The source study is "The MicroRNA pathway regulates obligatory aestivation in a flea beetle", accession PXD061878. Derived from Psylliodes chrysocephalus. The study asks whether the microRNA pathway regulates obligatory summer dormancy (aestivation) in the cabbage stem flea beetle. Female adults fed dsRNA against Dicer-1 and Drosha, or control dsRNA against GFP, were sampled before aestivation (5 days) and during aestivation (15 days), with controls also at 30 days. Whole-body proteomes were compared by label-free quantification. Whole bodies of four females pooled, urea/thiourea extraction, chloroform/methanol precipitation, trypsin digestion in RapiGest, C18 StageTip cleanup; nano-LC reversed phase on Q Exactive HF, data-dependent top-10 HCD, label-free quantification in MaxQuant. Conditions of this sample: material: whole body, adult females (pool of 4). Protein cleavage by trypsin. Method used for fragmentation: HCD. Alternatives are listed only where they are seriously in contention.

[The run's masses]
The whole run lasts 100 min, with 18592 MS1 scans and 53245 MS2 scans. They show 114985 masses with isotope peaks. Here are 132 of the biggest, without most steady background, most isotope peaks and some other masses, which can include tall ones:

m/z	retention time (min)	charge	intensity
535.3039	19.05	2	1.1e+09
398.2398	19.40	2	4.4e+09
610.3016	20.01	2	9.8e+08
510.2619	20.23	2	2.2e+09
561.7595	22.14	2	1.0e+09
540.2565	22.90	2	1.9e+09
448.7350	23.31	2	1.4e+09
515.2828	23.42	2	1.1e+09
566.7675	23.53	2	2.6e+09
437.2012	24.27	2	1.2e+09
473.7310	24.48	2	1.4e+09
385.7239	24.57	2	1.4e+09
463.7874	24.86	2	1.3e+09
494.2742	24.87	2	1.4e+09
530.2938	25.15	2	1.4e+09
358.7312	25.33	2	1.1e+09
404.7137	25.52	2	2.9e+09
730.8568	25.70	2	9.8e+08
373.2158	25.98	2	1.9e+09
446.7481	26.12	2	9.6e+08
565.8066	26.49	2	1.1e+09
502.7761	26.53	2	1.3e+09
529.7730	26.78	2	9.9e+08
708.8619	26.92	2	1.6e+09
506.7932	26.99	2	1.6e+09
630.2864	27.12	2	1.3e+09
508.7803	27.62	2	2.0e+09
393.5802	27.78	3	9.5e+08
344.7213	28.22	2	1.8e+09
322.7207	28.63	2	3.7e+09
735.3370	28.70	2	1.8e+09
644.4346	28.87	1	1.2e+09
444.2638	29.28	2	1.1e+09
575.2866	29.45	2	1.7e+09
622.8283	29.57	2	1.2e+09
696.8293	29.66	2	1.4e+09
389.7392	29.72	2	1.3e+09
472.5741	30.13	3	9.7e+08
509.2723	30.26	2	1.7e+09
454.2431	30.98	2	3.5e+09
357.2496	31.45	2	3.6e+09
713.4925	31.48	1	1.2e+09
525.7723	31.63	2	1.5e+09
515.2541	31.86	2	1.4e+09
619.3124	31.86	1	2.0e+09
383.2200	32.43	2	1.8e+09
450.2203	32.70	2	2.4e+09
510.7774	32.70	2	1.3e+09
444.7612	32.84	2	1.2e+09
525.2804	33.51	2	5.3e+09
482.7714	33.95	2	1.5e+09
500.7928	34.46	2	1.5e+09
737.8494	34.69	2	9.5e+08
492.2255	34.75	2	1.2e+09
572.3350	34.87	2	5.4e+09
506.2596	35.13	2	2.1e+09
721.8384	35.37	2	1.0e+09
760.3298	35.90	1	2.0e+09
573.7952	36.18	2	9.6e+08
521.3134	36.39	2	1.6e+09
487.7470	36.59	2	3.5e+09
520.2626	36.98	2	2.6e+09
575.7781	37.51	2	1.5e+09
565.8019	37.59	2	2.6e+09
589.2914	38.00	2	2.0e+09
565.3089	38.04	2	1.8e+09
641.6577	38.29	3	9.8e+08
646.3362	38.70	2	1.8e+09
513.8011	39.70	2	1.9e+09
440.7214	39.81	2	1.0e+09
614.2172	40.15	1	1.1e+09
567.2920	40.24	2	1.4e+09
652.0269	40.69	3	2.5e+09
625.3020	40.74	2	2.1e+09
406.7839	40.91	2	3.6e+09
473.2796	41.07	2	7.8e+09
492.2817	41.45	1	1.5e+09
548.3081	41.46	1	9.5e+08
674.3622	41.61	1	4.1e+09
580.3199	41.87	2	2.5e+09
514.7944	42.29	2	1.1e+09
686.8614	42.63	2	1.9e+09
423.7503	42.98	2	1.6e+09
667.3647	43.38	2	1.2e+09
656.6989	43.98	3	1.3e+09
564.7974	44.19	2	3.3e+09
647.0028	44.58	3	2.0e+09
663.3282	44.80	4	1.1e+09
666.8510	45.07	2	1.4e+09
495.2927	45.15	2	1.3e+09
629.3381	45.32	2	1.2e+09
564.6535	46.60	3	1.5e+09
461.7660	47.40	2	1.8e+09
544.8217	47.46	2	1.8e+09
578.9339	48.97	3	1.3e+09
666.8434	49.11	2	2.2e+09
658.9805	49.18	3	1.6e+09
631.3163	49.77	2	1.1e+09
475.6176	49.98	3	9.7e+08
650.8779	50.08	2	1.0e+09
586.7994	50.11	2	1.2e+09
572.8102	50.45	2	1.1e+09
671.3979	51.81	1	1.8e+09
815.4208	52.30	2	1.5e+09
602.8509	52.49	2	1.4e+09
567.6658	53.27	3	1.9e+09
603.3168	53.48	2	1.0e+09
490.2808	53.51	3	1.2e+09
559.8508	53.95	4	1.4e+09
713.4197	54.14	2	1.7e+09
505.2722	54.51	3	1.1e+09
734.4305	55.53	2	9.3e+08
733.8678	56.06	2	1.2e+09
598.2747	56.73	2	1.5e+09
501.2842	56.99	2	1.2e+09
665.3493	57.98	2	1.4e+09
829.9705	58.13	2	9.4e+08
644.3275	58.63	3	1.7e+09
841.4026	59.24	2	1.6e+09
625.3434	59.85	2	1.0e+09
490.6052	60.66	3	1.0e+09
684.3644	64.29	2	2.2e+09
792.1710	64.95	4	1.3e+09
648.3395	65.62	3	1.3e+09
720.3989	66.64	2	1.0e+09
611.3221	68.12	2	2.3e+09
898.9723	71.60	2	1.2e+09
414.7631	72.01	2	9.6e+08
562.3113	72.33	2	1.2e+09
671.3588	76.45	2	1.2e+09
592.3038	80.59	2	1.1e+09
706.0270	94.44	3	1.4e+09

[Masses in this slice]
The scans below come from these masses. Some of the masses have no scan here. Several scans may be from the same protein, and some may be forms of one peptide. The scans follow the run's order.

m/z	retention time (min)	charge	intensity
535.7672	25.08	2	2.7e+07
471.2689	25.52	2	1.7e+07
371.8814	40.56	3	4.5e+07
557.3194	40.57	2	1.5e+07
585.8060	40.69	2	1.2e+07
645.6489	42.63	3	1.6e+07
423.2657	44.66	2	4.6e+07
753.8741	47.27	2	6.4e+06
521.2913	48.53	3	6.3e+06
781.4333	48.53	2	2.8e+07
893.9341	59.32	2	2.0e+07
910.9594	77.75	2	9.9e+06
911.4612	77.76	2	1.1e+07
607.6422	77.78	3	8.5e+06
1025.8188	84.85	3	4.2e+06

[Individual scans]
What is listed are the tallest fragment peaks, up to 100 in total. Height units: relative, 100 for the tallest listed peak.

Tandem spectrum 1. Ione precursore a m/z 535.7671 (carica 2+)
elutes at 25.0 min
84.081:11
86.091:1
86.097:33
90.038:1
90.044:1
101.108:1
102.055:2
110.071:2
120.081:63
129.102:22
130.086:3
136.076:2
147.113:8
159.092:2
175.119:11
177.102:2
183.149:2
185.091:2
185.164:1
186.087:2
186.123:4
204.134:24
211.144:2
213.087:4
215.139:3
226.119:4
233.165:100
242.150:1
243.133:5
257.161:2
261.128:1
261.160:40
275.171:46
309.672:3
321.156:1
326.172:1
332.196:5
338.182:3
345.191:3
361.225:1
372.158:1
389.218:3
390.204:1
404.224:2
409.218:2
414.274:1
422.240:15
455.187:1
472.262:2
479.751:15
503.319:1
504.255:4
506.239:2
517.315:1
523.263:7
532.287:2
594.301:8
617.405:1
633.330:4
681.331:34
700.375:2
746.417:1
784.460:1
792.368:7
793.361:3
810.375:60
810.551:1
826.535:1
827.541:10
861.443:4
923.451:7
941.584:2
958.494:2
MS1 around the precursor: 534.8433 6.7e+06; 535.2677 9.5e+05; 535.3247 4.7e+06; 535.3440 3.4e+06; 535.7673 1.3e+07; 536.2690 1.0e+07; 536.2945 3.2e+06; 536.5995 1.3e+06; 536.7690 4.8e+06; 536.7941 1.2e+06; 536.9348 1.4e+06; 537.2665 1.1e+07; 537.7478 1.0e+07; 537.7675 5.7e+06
Fragment matches: 175.119 y1 +R | 338.182 y2 +Y | 409.218 y3 +A | 523.263 y4 +N | 594.301 y5 +A | 681.331 y6 +S | 810.375 y7 +E | 923.451 y8 +L | 261.160 b2 +FL | 390.204 b3 +E | 321.156 y2-NH3 | 506.239 y4-NH3 | 792.368 y7-H2O | 233.165 a2 | 186.087 int(AN) | 215.139 int(LE-CO) | 243.133 int(LE) | 86.097 Imm-L/I | 102.055 Imm-E | 120.081 Imm-F | 136.076 Imm-Y
Rank 1: FLESANAYR
Assignment confidence: near certain, 99%
Another precursor seems to contribute: IPDITQTGAR/2 at m/z 536.29, with 211.144 b2 | 326.172 b3 | 404.224 y4 | 532.287 y5 | 633.330 y6 | 746.417 y7 | 861.443 y8 | 958.494 y9

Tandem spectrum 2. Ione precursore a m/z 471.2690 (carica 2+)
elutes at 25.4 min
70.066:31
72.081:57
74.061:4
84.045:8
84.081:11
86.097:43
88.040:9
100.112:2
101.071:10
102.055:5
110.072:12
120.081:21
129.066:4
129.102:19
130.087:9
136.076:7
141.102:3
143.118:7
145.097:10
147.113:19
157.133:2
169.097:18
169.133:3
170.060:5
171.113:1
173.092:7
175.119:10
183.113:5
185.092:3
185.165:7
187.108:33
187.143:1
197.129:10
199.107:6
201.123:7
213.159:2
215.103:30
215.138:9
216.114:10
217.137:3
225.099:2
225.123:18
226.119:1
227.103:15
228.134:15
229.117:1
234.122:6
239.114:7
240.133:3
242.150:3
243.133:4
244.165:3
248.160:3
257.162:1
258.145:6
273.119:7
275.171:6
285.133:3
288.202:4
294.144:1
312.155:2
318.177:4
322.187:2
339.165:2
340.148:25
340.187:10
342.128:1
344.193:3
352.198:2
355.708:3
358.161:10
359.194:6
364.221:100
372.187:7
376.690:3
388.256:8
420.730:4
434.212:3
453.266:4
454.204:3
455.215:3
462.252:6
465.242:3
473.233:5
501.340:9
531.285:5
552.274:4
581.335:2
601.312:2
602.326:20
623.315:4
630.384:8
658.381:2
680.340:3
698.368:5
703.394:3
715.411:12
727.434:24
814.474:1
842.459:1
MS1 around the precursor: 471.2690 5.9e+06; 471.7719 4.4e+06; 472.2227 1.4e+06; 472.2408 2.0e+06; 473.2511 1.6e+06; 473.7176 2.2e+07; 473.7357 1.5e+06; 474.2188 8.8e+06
Fragment matches: 147.113 y1 +K | 275.171 y2 +Q | 388.256 y3 +L | 501.340 y4 +I | 630.384 y5 +E | 727.434 y6 +P | 364.221 y6^2 | 842.459 y7 +D | 215.103 b2 +VD | 312.155 b3 +P | 129.102 y1-H2O | 130.087 y1-NH3 | 257.162 y2-H2O | 258.145 y2-NH3 | 355.708 y6-NH3^2 | 294.144 b3-H2O | 187.108 a2 | 199.107 int(PE-CO) | 215.138 int(EI-CO) | 225.123 int(EI-H2O) | 227.103 int(PE) | 242.150 int(LQ) | 243.133 int(EI) | 340.187 int(PEI) | 342.128 int(DPE) | 455.215 int(DPEI) | 70.066 Imm-P | 72.081 Imm-V | 84.045 Imm-E-H2O | 84.081 Imm-K-NH3 | 86.097 Imm-L/I | 88.040 Imm-D | 101.071 Imm-Q | 102.055 Imm-E
Rank 1: VDPEILQK
Assignment confidence: near certain, 99%

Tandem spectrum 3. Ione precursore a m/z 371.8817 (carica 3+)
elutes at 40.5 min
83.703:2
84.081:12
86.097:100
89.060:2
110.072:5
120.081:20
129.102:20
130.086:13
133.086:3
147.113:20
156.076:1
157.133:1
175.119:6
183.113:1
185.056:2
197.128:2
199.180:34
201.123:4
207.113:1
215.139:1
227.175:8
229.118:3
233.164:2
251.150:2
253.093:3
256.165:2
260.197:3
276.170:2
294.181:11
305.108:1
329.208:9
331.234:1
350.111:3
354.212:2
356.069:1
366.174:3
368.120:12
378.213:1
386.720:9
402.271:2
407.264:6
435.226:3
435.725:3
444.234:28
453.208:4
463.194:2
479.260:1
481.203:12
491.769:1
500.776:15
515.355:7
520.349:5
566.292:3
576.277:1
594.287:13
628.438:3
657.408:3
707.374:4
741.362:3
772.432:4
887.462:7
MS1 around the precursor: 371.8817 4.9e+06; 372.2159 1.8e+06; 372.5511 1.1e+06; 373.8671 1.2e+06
Fragment matches: 147.113 y1 +K | 294.181 y2 +F | 407.264 y3 +L | 520.349 y4 +I | 657.408 y5 +H | 329.208 y5^2 | 772.432 y6 +D | 386.720 y6^2 | 887.462 y7 +D | 444.234 y7^2 | 500.776 y8^2 +I | 227.175 b2 +LI | 594.287 b5 +DDH | 707.374 b6 +I | 129.102 y1-H2O | 130.086 y1-NH3 | 276.170 y2-H2O | 435.226 y7-H2O^2 | 435.725 y7-NH3^2 | 491.769 y8-H2O^2 | 576.277 b5-H2O | 199.180 a2 | 566.292 a5 | 201.123 int(ID-CO) | 229.118 int(ID) | 251.150 int(HI) | 253.093 int(DH) | 368.120 int(DDH) | 479.260 int(DHIL) | 481.203 int(IDDH) | 84.081 Imm-K-NH3 | 86.097 Imm-L/I | 110.072 Imm-H | 120.081 Imm-F
Rank 1: LIDDHILFK
Assignment confidence: near certain, 99%

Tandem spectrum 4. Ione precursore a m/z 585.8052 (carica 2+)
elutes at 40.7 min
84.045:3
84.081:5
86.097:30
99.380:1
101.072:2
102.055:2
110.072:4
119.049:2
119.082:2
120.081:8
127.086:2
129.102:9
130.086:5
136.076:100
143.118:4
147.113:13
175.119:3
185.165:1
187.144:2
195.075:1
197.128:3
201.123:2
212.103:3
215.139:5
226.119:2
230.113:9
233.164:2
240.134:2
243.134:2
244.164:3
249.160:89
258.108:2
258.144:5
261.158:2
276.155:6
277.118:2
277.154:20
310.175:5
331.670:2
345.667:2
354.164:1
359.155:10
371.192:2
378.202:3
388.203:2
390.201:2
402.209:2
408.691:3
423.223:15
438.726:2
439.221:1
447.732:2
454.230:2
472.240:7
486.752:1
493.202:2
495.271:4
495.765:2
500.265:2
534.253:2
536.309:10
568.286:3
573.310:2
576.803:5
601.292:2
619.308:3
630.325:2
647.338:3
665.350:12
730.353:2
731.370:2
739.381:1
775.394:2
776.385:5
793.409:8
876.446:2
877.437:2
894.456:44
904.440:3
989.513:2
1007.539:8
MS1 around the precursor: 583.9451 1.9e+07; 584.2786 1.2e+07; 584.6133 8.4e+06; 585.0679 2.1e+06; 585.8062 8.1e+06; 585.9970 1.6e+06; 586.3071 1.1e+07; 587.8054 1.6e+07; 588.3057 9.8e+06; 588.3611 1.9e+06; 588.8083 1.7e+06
Fragment matches: 147.113 y1 +K | 276.155 y2 +E | 423.223 y3 +F | 536.309 y4 +L | 665.350 y5 +E | 793.409 y6 +Q | 894.456 y7 +T | 447.732 y7^2 | 1007.539 y8 +L | 277.154 b2 +YL | 378.202 b3 +T | 129.102 y1-H2O | 130.086 y1-NH3 | 258.144 y2-H2O | 647.338 y5-H2O | 775.394 y6-H2O | 776.385 y6-NH3 | 388.203 y6-H2O^2 | 876.446 y7-H2O | 438.726 y7-H2O^2 | 439.221 y7-NH3^2 | 495.271 y8-H2O^2 | 495.765 y8-NH3^2 | 877.437 b7-H2O | 249.160 a2 | 576.803 precursor-H2O^2 | 187.144 int(LT-CO) | 197.128 int(LT-H2O) | 212.103 int(TQ-H2O) | 215.139 int(LT) | 230.113 int(TQ) | 233.164 int(LF-CO) | 243.134 int(EL) | 258.108 int(QE) | 261.158 int(LF) | 277.118 int(FE) | 359.155 int(TQE) | 371.192 int(QEL) | 390.201 int(ELF) | 472.240 int(LTQE) | 84.045 Imm-E-H2O | 84.081 Imm-K-NH3 | 86.097 Imm-L/I | 101.072 Imm-Q | 102.055 Imm-E | 120.081 Imm-F | 136.076 Imm-Y
Rank 1: YLTQELFEK
Assignment confidence: near certain, 99%

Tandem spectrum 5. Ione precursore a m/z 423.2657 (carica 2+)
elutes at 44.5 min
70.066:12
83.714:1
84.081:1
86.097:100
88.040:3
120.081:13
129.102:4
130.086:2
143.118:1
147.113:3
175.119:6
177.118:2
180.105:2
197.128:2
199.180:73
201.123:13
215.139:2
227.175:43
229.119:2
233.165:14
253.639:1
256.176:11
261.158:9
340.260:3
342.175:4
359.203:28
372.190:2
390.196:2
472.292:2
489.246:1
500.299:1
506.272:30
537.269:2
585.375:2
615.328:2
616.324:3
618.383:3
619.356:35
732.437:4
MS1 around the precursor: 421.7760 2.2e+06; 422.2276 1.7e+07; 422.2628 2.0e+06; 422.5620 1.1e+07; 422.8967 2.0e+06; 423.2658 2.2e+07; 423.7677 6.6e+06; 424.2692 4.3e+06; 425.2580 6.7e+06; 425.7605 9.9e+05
Fragment matches: 175.119 y1 +R | 359.203 y3 +PS | 506.272 y4 +F | 253.639 y4^2 | 619.356 y5 +I | 732.437 y6 +L | 227.175 b2 +LL | 340.260 b3 +I | 342.175 y3-NH3 | 489.246 y4-NH3 | 199.180 a2 | 70.066 Imm-P | 86.097 Imm-L/I | 120.081 Imm-F
Rank 1: LLIFPSR
Assignment confidence: likely, 80%
Other candidates: none of these [long shot, 20%]
Another precursor seems to contribute: RVPFDLFENK/3 at m/z 422.23, with 147.113 y1 | 256.176 b2 | 261.158 y2 | 390.196 y3 | 500.299 b4 | 537.269 y4 | 615.328 b5

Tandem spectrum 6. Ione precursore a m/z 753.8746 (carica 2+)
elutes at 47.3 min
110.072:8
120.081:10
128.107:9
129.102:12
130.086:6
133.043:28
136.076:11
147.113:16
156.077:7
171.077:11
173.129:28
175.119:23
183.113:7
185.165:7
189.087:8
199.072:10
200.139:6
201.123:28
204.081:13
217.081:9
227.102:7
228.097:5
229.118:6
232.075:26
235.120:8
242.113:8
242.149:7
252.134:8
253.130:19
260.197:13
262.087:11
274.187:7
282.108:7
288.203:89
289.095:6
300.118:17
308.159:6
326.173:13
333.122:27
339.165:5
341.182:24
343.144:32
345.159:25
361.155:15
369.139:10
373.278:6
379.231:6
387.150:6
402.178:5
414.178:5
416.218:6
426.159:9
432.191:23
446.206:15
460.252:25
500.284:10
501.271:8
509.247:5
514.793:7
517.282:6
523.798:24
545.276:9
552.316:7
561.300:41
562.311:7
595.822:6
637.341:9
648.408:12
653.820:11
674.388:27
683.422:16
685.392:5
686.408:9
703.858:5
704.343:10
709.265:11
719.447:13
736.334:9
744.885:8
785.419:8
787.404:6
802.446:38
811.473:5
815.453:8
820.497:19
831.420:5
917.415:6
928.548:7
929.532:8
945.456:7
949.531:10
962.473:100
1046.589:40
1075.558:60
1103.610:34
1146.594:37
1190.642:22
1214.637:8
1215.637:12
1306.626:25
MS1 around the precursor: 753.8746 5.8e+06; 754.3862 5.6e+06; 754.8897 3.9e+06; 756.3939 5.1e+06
Fragment matches: 175.119 y1 +R | 288.203 y2 +L | 460.252 y4 +GD | 561.300 y5 +T | 674.388 y6 +L | 802.446 y7 +Q | 962.473 y8 +C(cam) | 1075.558 y9 +L | 1146.594 y10 +A | 1306.626 y11 +C(cam) | 653.820 y11^2 | 704.343 y12^2 +T | 201.123 b2 +VT | 361.155 b3 +C(cam) | 432.191 b4 +A | 545.276 b5 +L | 785.419 y7-NH3 | 183.113 b2-H2O | 343.144 b3-H2O | 414.178 b4-H2O | 173.129 a2 | 517.282 a5 | 204.081 int(C(cam)A-CO) | 229.118 int(DL) | 232.075 int(C(cam)A) | 242.149 int(QL) | 262.087 int(TC(cam)) | 289.095 int(C(cam)Q) | 333.122 int(TC(cam)A) | 345.159 int(C(cam)AL) | 402.178 int(LC(cam)Q) | 446.206 int(TC(cam)AL) | 133.043 Imm-C(cam)
Rank 1: VTC(cam)ALC(cam)QLTGDLR
Assignment confidence: near certain, 99%

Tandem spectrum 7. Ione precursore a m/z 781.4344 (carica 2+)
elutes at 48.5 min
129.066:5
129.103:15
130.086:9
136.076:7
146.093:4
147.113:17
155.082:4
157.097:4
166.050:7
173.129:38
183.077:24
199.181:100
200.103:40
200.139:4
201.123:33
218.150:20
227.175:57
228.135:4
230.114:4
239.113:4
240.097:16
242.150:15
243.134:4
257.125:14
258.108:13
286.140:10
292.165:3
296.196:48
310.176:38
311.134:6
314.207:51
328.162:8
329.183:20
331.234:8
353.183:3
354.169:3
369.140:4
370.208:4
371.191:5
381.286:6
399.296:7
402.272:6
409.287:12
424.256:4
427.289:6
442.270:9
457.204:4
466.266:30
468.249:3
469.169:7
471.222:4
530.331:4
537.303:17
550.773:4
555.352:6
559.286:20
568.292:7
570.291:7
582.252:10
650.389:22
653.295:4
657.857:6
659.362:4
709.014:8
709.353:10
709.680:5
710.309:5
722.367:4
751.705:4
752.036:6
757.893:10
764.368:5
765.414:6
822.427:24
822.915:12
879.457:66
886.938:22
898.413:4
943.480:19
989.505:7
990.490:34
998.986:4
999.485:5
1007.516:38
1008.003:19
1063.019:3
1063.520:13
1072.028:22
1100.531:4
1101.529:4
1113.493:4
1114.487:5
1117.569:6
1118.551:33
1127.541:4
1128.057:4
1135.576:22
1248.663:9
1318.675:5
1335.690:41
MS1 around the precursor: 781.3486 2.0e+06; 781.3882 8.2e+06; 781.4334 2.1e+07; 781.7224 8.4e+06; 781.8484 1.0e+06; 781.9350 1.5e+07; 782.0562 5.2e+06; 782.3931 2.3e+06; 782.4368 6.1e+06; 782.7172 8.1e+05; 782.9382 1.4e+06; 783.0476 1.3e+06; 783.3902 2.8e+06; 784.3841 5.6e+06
Fragment matches: 147.113 y1 +K | 310.176 y2 +Y | 466.266 y4 +GV | 537.303 y5 +A | 650.389 y6 +L | 765.414 y7 +D | 879.457 y9 +GG | 1007.516 y10 +Q | 1135.576 y11 +Q | 568.292 y11^2 | 1248.663 y12 +L | 1335.690 y13 +S | 227.175 b2 +II | 314.207 b3 +S | 427.289 b4 +L | 555.352 b5 +Q | 129.103 y1-H2O | 130.086 y1-NH3 | 292.165 y2-H2O | 989.505 y10-H2O | 990.490 y10-NH3 | 1117.569 y11-H2O | 1118.551 y11-NH3 | 559.286 y11-H2O^2 | 1318.675 y13-NH3 | 296.196 b3-H2O | 199.181 a2 | 399.296 a4 | 129.066 int(AG) | 157.097 int(GV) | 173.129 int(IS-CO) | 201.123 int(IS) | 228.135 int(AGV) | 242.150 int(LQ) | 257.125 int(QQ) | 286.140 int(GDL) | 329.183 int(SLQ) | 370.208 int(LQQ) | 136.076 Imm-Y
Rank 1: IISLQQGGDLAGVYK
Assignment confidence: near certain, 99%
Another precursor seems to contribute: AQQELEEAEERADLAEQAIAK/3 at m/z 781.39, with 200.103 b2 | 218.150 y2 | 328.162 b3 | 331.234 y3 | 402.272 y4 | 457.204 b4 | 530.331 y5 | 570.291 b5

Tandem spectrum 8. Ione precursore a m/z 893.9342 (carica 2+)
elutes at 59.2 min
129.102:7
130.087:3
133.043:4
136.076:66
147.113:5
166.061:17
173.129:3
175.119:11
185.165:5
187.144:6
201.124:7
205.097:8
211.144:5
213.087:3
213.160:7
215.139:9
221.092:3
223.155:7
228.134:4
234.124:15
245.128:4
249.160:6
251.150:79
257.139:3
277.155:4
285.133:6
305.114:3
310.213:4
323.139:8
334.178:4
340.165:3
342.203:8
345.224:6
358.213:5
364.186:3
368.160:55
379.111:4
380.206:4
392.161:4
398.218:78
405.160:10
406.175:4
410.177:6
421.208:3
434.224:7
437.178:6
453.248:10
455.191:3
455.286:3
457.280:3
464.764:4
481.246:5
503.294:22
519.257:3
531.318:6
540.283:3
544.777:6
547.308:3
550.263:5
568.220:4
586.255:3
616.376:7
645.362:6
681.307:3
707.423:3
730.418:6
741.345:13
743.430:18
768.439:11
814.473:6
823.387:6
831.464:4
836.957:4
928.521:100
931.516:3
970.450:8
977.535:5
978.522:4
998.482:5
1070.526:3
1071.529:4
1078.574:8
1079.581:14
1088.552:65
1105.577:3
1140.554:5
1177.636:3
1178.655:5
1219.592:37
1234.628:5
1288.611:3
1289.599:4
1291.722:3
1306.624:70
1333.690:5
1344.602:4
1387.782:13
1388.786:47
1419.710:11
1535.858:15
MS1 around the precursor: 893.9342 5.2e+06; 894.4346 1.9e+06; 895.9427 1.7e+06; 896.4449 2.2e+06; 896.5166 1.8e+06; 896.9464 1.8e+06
Fragment matches: 175.119 y1 +R | 345.224 y3 +GI | 503.294 y5 +GT | 616.376 y6 +I | 730.418 y7 +N | 831.464 y8 +T | 928.521 y9 +P | 464.764 y9^2 | 1088.552 y10 +C(cam) | 544.777 y10^2 | 1219.592 y11 +M | 1306.624 y12 +S | 1419.710 y13 +L | 205.097 b2 +FG | 368.160 b3 +Y | 481.246 b4 +L | 1071.529 y10-NH3 | 1288.611 y12-H2O | 1289.599 y12-NH3 | 550.263 b5-H2O | 681.307 b6-H2O | 340.165 a3 | 453.248 a4 | 173.129 int(LS-CO) | 201.124 int(LS) | 221.092 int(GY) | 228.134 int(NI) | 249.160 int(YL-CO) | 277.155 int(YL) | 334.178 int(GYL) | 364.186 int(YLS) | 379.111 int(SMC(cam)) | 421.208 int(GYLS) | 133.043 Imm-C(cam) | 136.076 Imm-Y
Rank 1: FGYLSMC(cam)PTNIGTGIR
Assignment confidence: near certain, 99%
Another precursor seems to contribute: IHFPLVTYAPVISAEK/2 at m/z 893.00, with 147.113 y1 | 251.150 b2 | 398.218 b3 | 434.224 y4 | 547.308 y5 | 707.423 b6 | 743.430 y7 | 977.535 y9 | 1078.574 y10 | 1387.782 y13

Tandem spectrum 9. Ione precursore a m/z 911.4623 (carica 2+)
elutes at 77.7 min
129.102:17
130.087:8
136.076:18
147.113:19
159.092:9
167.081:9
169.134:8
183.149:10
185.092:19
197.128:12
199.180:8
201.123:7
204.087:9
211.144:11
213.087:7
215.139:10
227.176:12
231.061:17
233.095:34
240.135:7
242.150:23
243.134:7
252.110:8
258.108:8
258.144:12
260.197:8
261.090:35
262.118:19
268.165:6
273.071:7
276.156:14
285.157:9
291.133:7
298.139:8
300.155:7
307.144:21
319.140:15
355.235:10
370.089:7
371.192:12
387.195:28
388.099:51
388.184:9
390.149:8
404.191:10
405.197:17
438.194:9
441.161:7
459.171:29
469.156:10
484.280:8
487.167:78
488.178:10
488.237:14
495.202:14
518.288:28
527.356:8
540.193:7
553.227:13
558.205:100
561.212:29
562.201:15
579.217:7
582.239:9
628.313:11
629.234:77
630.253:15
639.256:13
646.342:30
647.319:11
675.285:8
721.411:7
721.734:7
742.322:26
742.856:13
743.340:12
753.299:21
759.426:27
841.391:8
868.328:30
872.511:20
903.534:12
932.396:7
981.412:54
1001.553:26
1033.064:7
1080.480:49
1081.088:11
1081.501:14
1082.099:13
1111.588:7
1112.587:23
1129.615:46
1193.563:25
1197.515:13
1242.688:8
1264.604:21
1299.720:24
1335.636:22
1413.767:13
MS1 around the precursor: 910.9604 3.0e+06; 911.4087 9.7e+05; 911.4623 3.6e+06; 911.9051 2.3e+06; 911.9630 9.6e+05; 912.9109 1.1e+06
Fragment matches: 147.113 y1 +K | 276.156 y2 +E | 405.197 y3 +E | 518.288 y4 +L | 646.342 y5 +Q | 759.426 y6 +I | 872.511 y7 +L | 1001.553 y8 +E | 1129.615 y9 +Q | 1242.688 y10 +I | 1299.720 y11 +G | 1413.767 y12 +N | 261.090 b2 +EM | 579.217 b5 +FNG | 129.102 y1-H2O | 130.087 y1-NH3 | 258.144 y2-H2O | 1111.588 y9-H2O | 1112.587 y9-NH3 | 390.149 b3-H2O | 561.212 b5-H2O | 562.201 b5-NH3 | 675.285 b6-NH3 | 932.396 b8-NH3 | 233.095 a2 | 285.157 int(NGI) | 319.140 int(FNG) | 355.235 int(LIQ) | 371.192 int(IQE) | 484.280 int(IQEL)
Rank 1: EMFNGIQELIQLEEK isolated at M+1
Assignment confidence: near certain, 99%

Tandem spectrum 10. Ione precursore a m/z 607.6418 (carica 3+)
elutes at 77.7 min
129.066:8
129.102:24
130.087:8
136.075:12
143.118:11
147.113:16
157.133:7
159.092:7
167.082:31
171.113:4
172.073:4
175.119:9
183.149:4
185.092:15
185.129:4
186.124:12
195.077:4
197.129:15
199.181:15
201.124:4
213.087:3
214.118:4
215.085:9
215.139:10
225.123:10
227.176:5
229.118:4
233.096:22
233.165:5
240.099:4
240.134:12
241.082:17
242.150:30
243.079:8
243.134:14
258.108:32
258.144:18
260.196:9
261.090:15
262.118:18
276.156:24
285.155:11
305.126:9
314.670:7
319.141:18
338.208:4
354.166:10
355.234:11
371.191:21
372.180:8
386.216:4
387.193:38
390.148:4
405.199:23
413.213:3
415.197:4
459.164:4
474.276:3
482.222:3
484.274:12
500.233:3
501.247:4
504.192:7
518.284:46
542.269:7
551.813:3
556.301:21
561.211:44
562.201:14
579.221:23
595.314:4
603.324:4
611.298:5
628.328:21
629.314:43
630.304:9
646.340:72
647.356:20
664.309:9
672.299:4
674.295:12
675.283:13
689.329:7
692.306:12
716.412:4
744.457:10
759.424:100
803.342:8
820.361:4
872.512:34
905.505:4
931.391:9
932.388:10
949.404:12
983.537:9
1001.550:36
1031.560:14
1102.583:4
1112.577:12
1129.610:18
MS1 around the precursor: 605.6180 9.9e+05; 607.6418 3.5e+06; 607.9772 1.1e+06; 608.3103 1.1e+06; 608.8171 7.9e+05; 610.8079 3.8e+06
Fragment matches: 147.113 y1 +K | 276.156 y2 +E | 405.199 y3 +E | 518.284 y4 +L | 646.340 y5 +Q | 759.424 y6 +I | 872.512 y7 +L | 1001.550 y8 +E | 1129.610 y9 +Q | 261.090 b2 +EM | 579.221 b5 +FNG | 692.306 b6 +I | 820.361 b7 +Q | 949.404 b8 +E | 129.102 y1-H2O | 130.087 y1-NH3 | 258.144 y2-H2O | 387.193 y3-H2O | 501.247 y4-NH3 | 628.328 y5-H2O | 629.314 y5-NH3 | 314.670 y5-H2O^2 | 983.537 y8-H2O | 1112.577 y9-NH3 | 556.301 y9-H2O^2 | 243.079 b2-H2O | 390.148 b3-H2O | 504.192 b4-H2O | 561.211 b5-H2O | 562.201 b5-NH3 | 674.295 b6-H2O | 675.283 b6-NH3 | 803.342 b7-NH3 | 931.391 b8-H2O | 932.388 b8-NH3 | 233.096 a2 | 664.309 a6 | 143.118 int(GI-CO) | 171.113 int(GI) | 172.073 int(NG) | 199.181 int(LI-CO) | 215.139 int(EL-CO) | 225.123 int(EL-H2O) | 227.176 int(LI) | 240.099 int(QE-H2O) | 242.150 int(IQ) | 243.134 int(EL) | 258.108 int(QE) | 262.118 int(FN) | 285.155 int(NGI) | 319.141 int(FNG) | 355.234 int(LIQ) | 371.191 int(IQE) | 413.213 int(NGIQ) | 484.274 int(IQEL) | 500.233 int(QLEE)
Rank 1: EMFNGIQELIQLEEK
Assignment confidence: near certain, 99%

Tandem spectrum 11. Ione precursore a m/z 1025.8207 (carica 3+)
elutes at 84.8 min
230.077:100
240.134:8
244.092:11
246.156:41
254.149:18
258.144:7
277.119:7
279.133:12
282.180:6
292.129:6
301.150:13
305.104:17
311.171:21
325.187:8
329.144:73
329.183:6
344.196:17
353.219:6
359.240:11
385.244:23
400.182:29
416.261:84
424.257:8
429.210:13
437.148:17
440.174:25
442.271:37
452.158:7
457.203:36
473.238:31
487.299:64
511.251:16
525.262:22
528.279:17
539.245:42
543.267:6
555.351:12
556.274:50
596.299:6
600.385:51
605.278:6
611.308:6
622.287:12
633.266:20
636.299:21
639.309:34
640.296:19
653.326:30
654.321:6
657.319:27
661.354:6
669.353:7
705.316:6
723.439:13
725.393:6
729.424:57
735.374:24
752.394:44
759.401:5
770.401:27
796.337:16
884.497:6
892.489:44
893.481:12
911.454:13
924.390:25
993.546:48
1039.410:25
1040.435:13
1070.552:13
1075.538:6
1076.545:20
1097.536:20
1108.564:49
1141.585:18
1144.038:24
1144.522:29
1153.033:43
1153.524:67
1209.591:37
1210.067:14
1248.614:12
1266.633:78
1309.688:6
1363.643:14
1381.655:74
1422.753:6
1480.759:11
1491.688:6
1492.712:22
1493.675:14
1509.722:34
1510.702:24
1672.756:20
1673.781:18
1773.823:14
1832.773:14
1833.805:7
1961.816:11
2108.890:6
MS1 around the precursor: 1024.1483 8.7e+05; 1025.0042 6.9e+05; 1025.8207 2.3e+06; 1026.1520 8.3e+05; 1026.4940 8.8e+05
Fragment matches: 246.156 y2 +AR | 359.240 y3 +L | 416.261 y4 +G | 487.299 y5 +A | 600.385 y6 +L | 729.424 y7 +E | 892.489 y8 +Y | 993.546 y9 +T | 1108.564 y10 +D | 1266.633 y12 +GT | 1381.655 y13 +D | 1509.722 y14 +Q | 1153.033 y20^2 | 230.077 b2 +DN | 329.144 b3 +V | 400.182 b4 +A | 457.203 b5 +G | 556.274 b6 +V | 657.319 b7 +T | 770.401 b8 +L | 596.299 y11-H2O^2 | 1248.614 y12-H2O | 1363.643 y13-H2O | 1491.688 y14-H2O | 1144.522 y20-NH3^2 | 440.174 b5-NH3 | 539.245 b6-NH3 | 639.309 b7-H2O | 640.296 b7-NH3 | 752.394 b8-H2O | 301.150 a3 | 429.210 a5 | 528.279 a6 | 240.134 int(GVT-H2O) | 244.092 int(QD) | 258.144 int(GVT) | 277.119 int(FE) | 292.129 int(YQ) | 329.183 int(AGVT) | 344.196 int(PVF) | 437.148 int(FEC(cam)) | 452.158 int(C(cam)YQ) | 473.238 int(PVFE) | 633.266 int(PVFEC(cam)) | 796.337 int(PVFEC(cam)Y) | 1153.524 y20^2+i
Rank 1: DNVAGVTLPVFEC(cam)YQDGTDTYELAGLAR isolated at M+1
Assignment confidence: very likely, 95%

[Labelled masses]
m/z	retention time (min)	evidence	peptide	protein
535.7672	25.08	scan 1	FLESANAYR	arginine kinase (A0A9P0D2F0)
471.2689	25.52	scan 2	VDPEILQK	arginine kinase (A0A9P0D2F0)
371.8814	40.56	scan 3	LIDDHILFK	arginine kinase (A0A9P0D2F0)
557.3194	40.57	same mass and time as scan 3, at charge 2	LIDDHILFK	arginine kinase (A0A9P0D2F0)
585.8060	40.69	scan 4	YLTQELFEK	arginine kinase (A0A9P0D2F0)
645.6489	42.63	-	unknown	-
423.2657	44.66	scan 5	LLIFPSR (uncertain)	V-type proton ATPase subunit D (A0A9P0G544), if the peptide is right
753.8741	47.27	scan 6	VTC(cam)ALC(cam)QLTGDLR	arginine kinase (A0A9P0D2F0)
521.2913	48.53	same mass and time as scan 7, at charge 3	IISLQQGGDLAGVYK	arginine kinase (A0A9P0D2F0)
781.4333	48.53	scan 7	IISLQQGGDLAGVYK	arginine kinase (A0A9P0D2F0)
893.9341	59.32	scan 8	FGYLSMC(cam)PTNIGTGIR	arginine kinase (A0A9P0D2F0)
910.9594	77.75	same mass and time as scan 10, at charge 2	EMFNGIQELIQLEEK	arginine kinase (A0A9P0D2F0)
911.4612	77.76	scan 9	EMFNGIQELIQLEEK isolated at M+1	arginine kinase (A0A9P0D2F0)
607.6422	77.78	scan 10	EMFNGIQELIQLEEK	arginine kinase (A0A9P0D2F0)
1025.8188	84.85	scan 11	DNVAGVTLPVFEC(cam)YQDGTDTYELAGLAR isolated at M+1	V-type proton ATPase subunit D (A0A9P0G544)

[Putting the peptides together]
- Scans 1, 2, 3, 4, 6, 7, 8, 9 and 10: 8 peptides of arginine kinase (PSYICH_LOCUS9618, A0A9P0D2F0). These scans cover residues 13-20, 40-48, 162-174, 191-199, 204-212, 240-254, 275-290 and 351-365 of its 366 residues.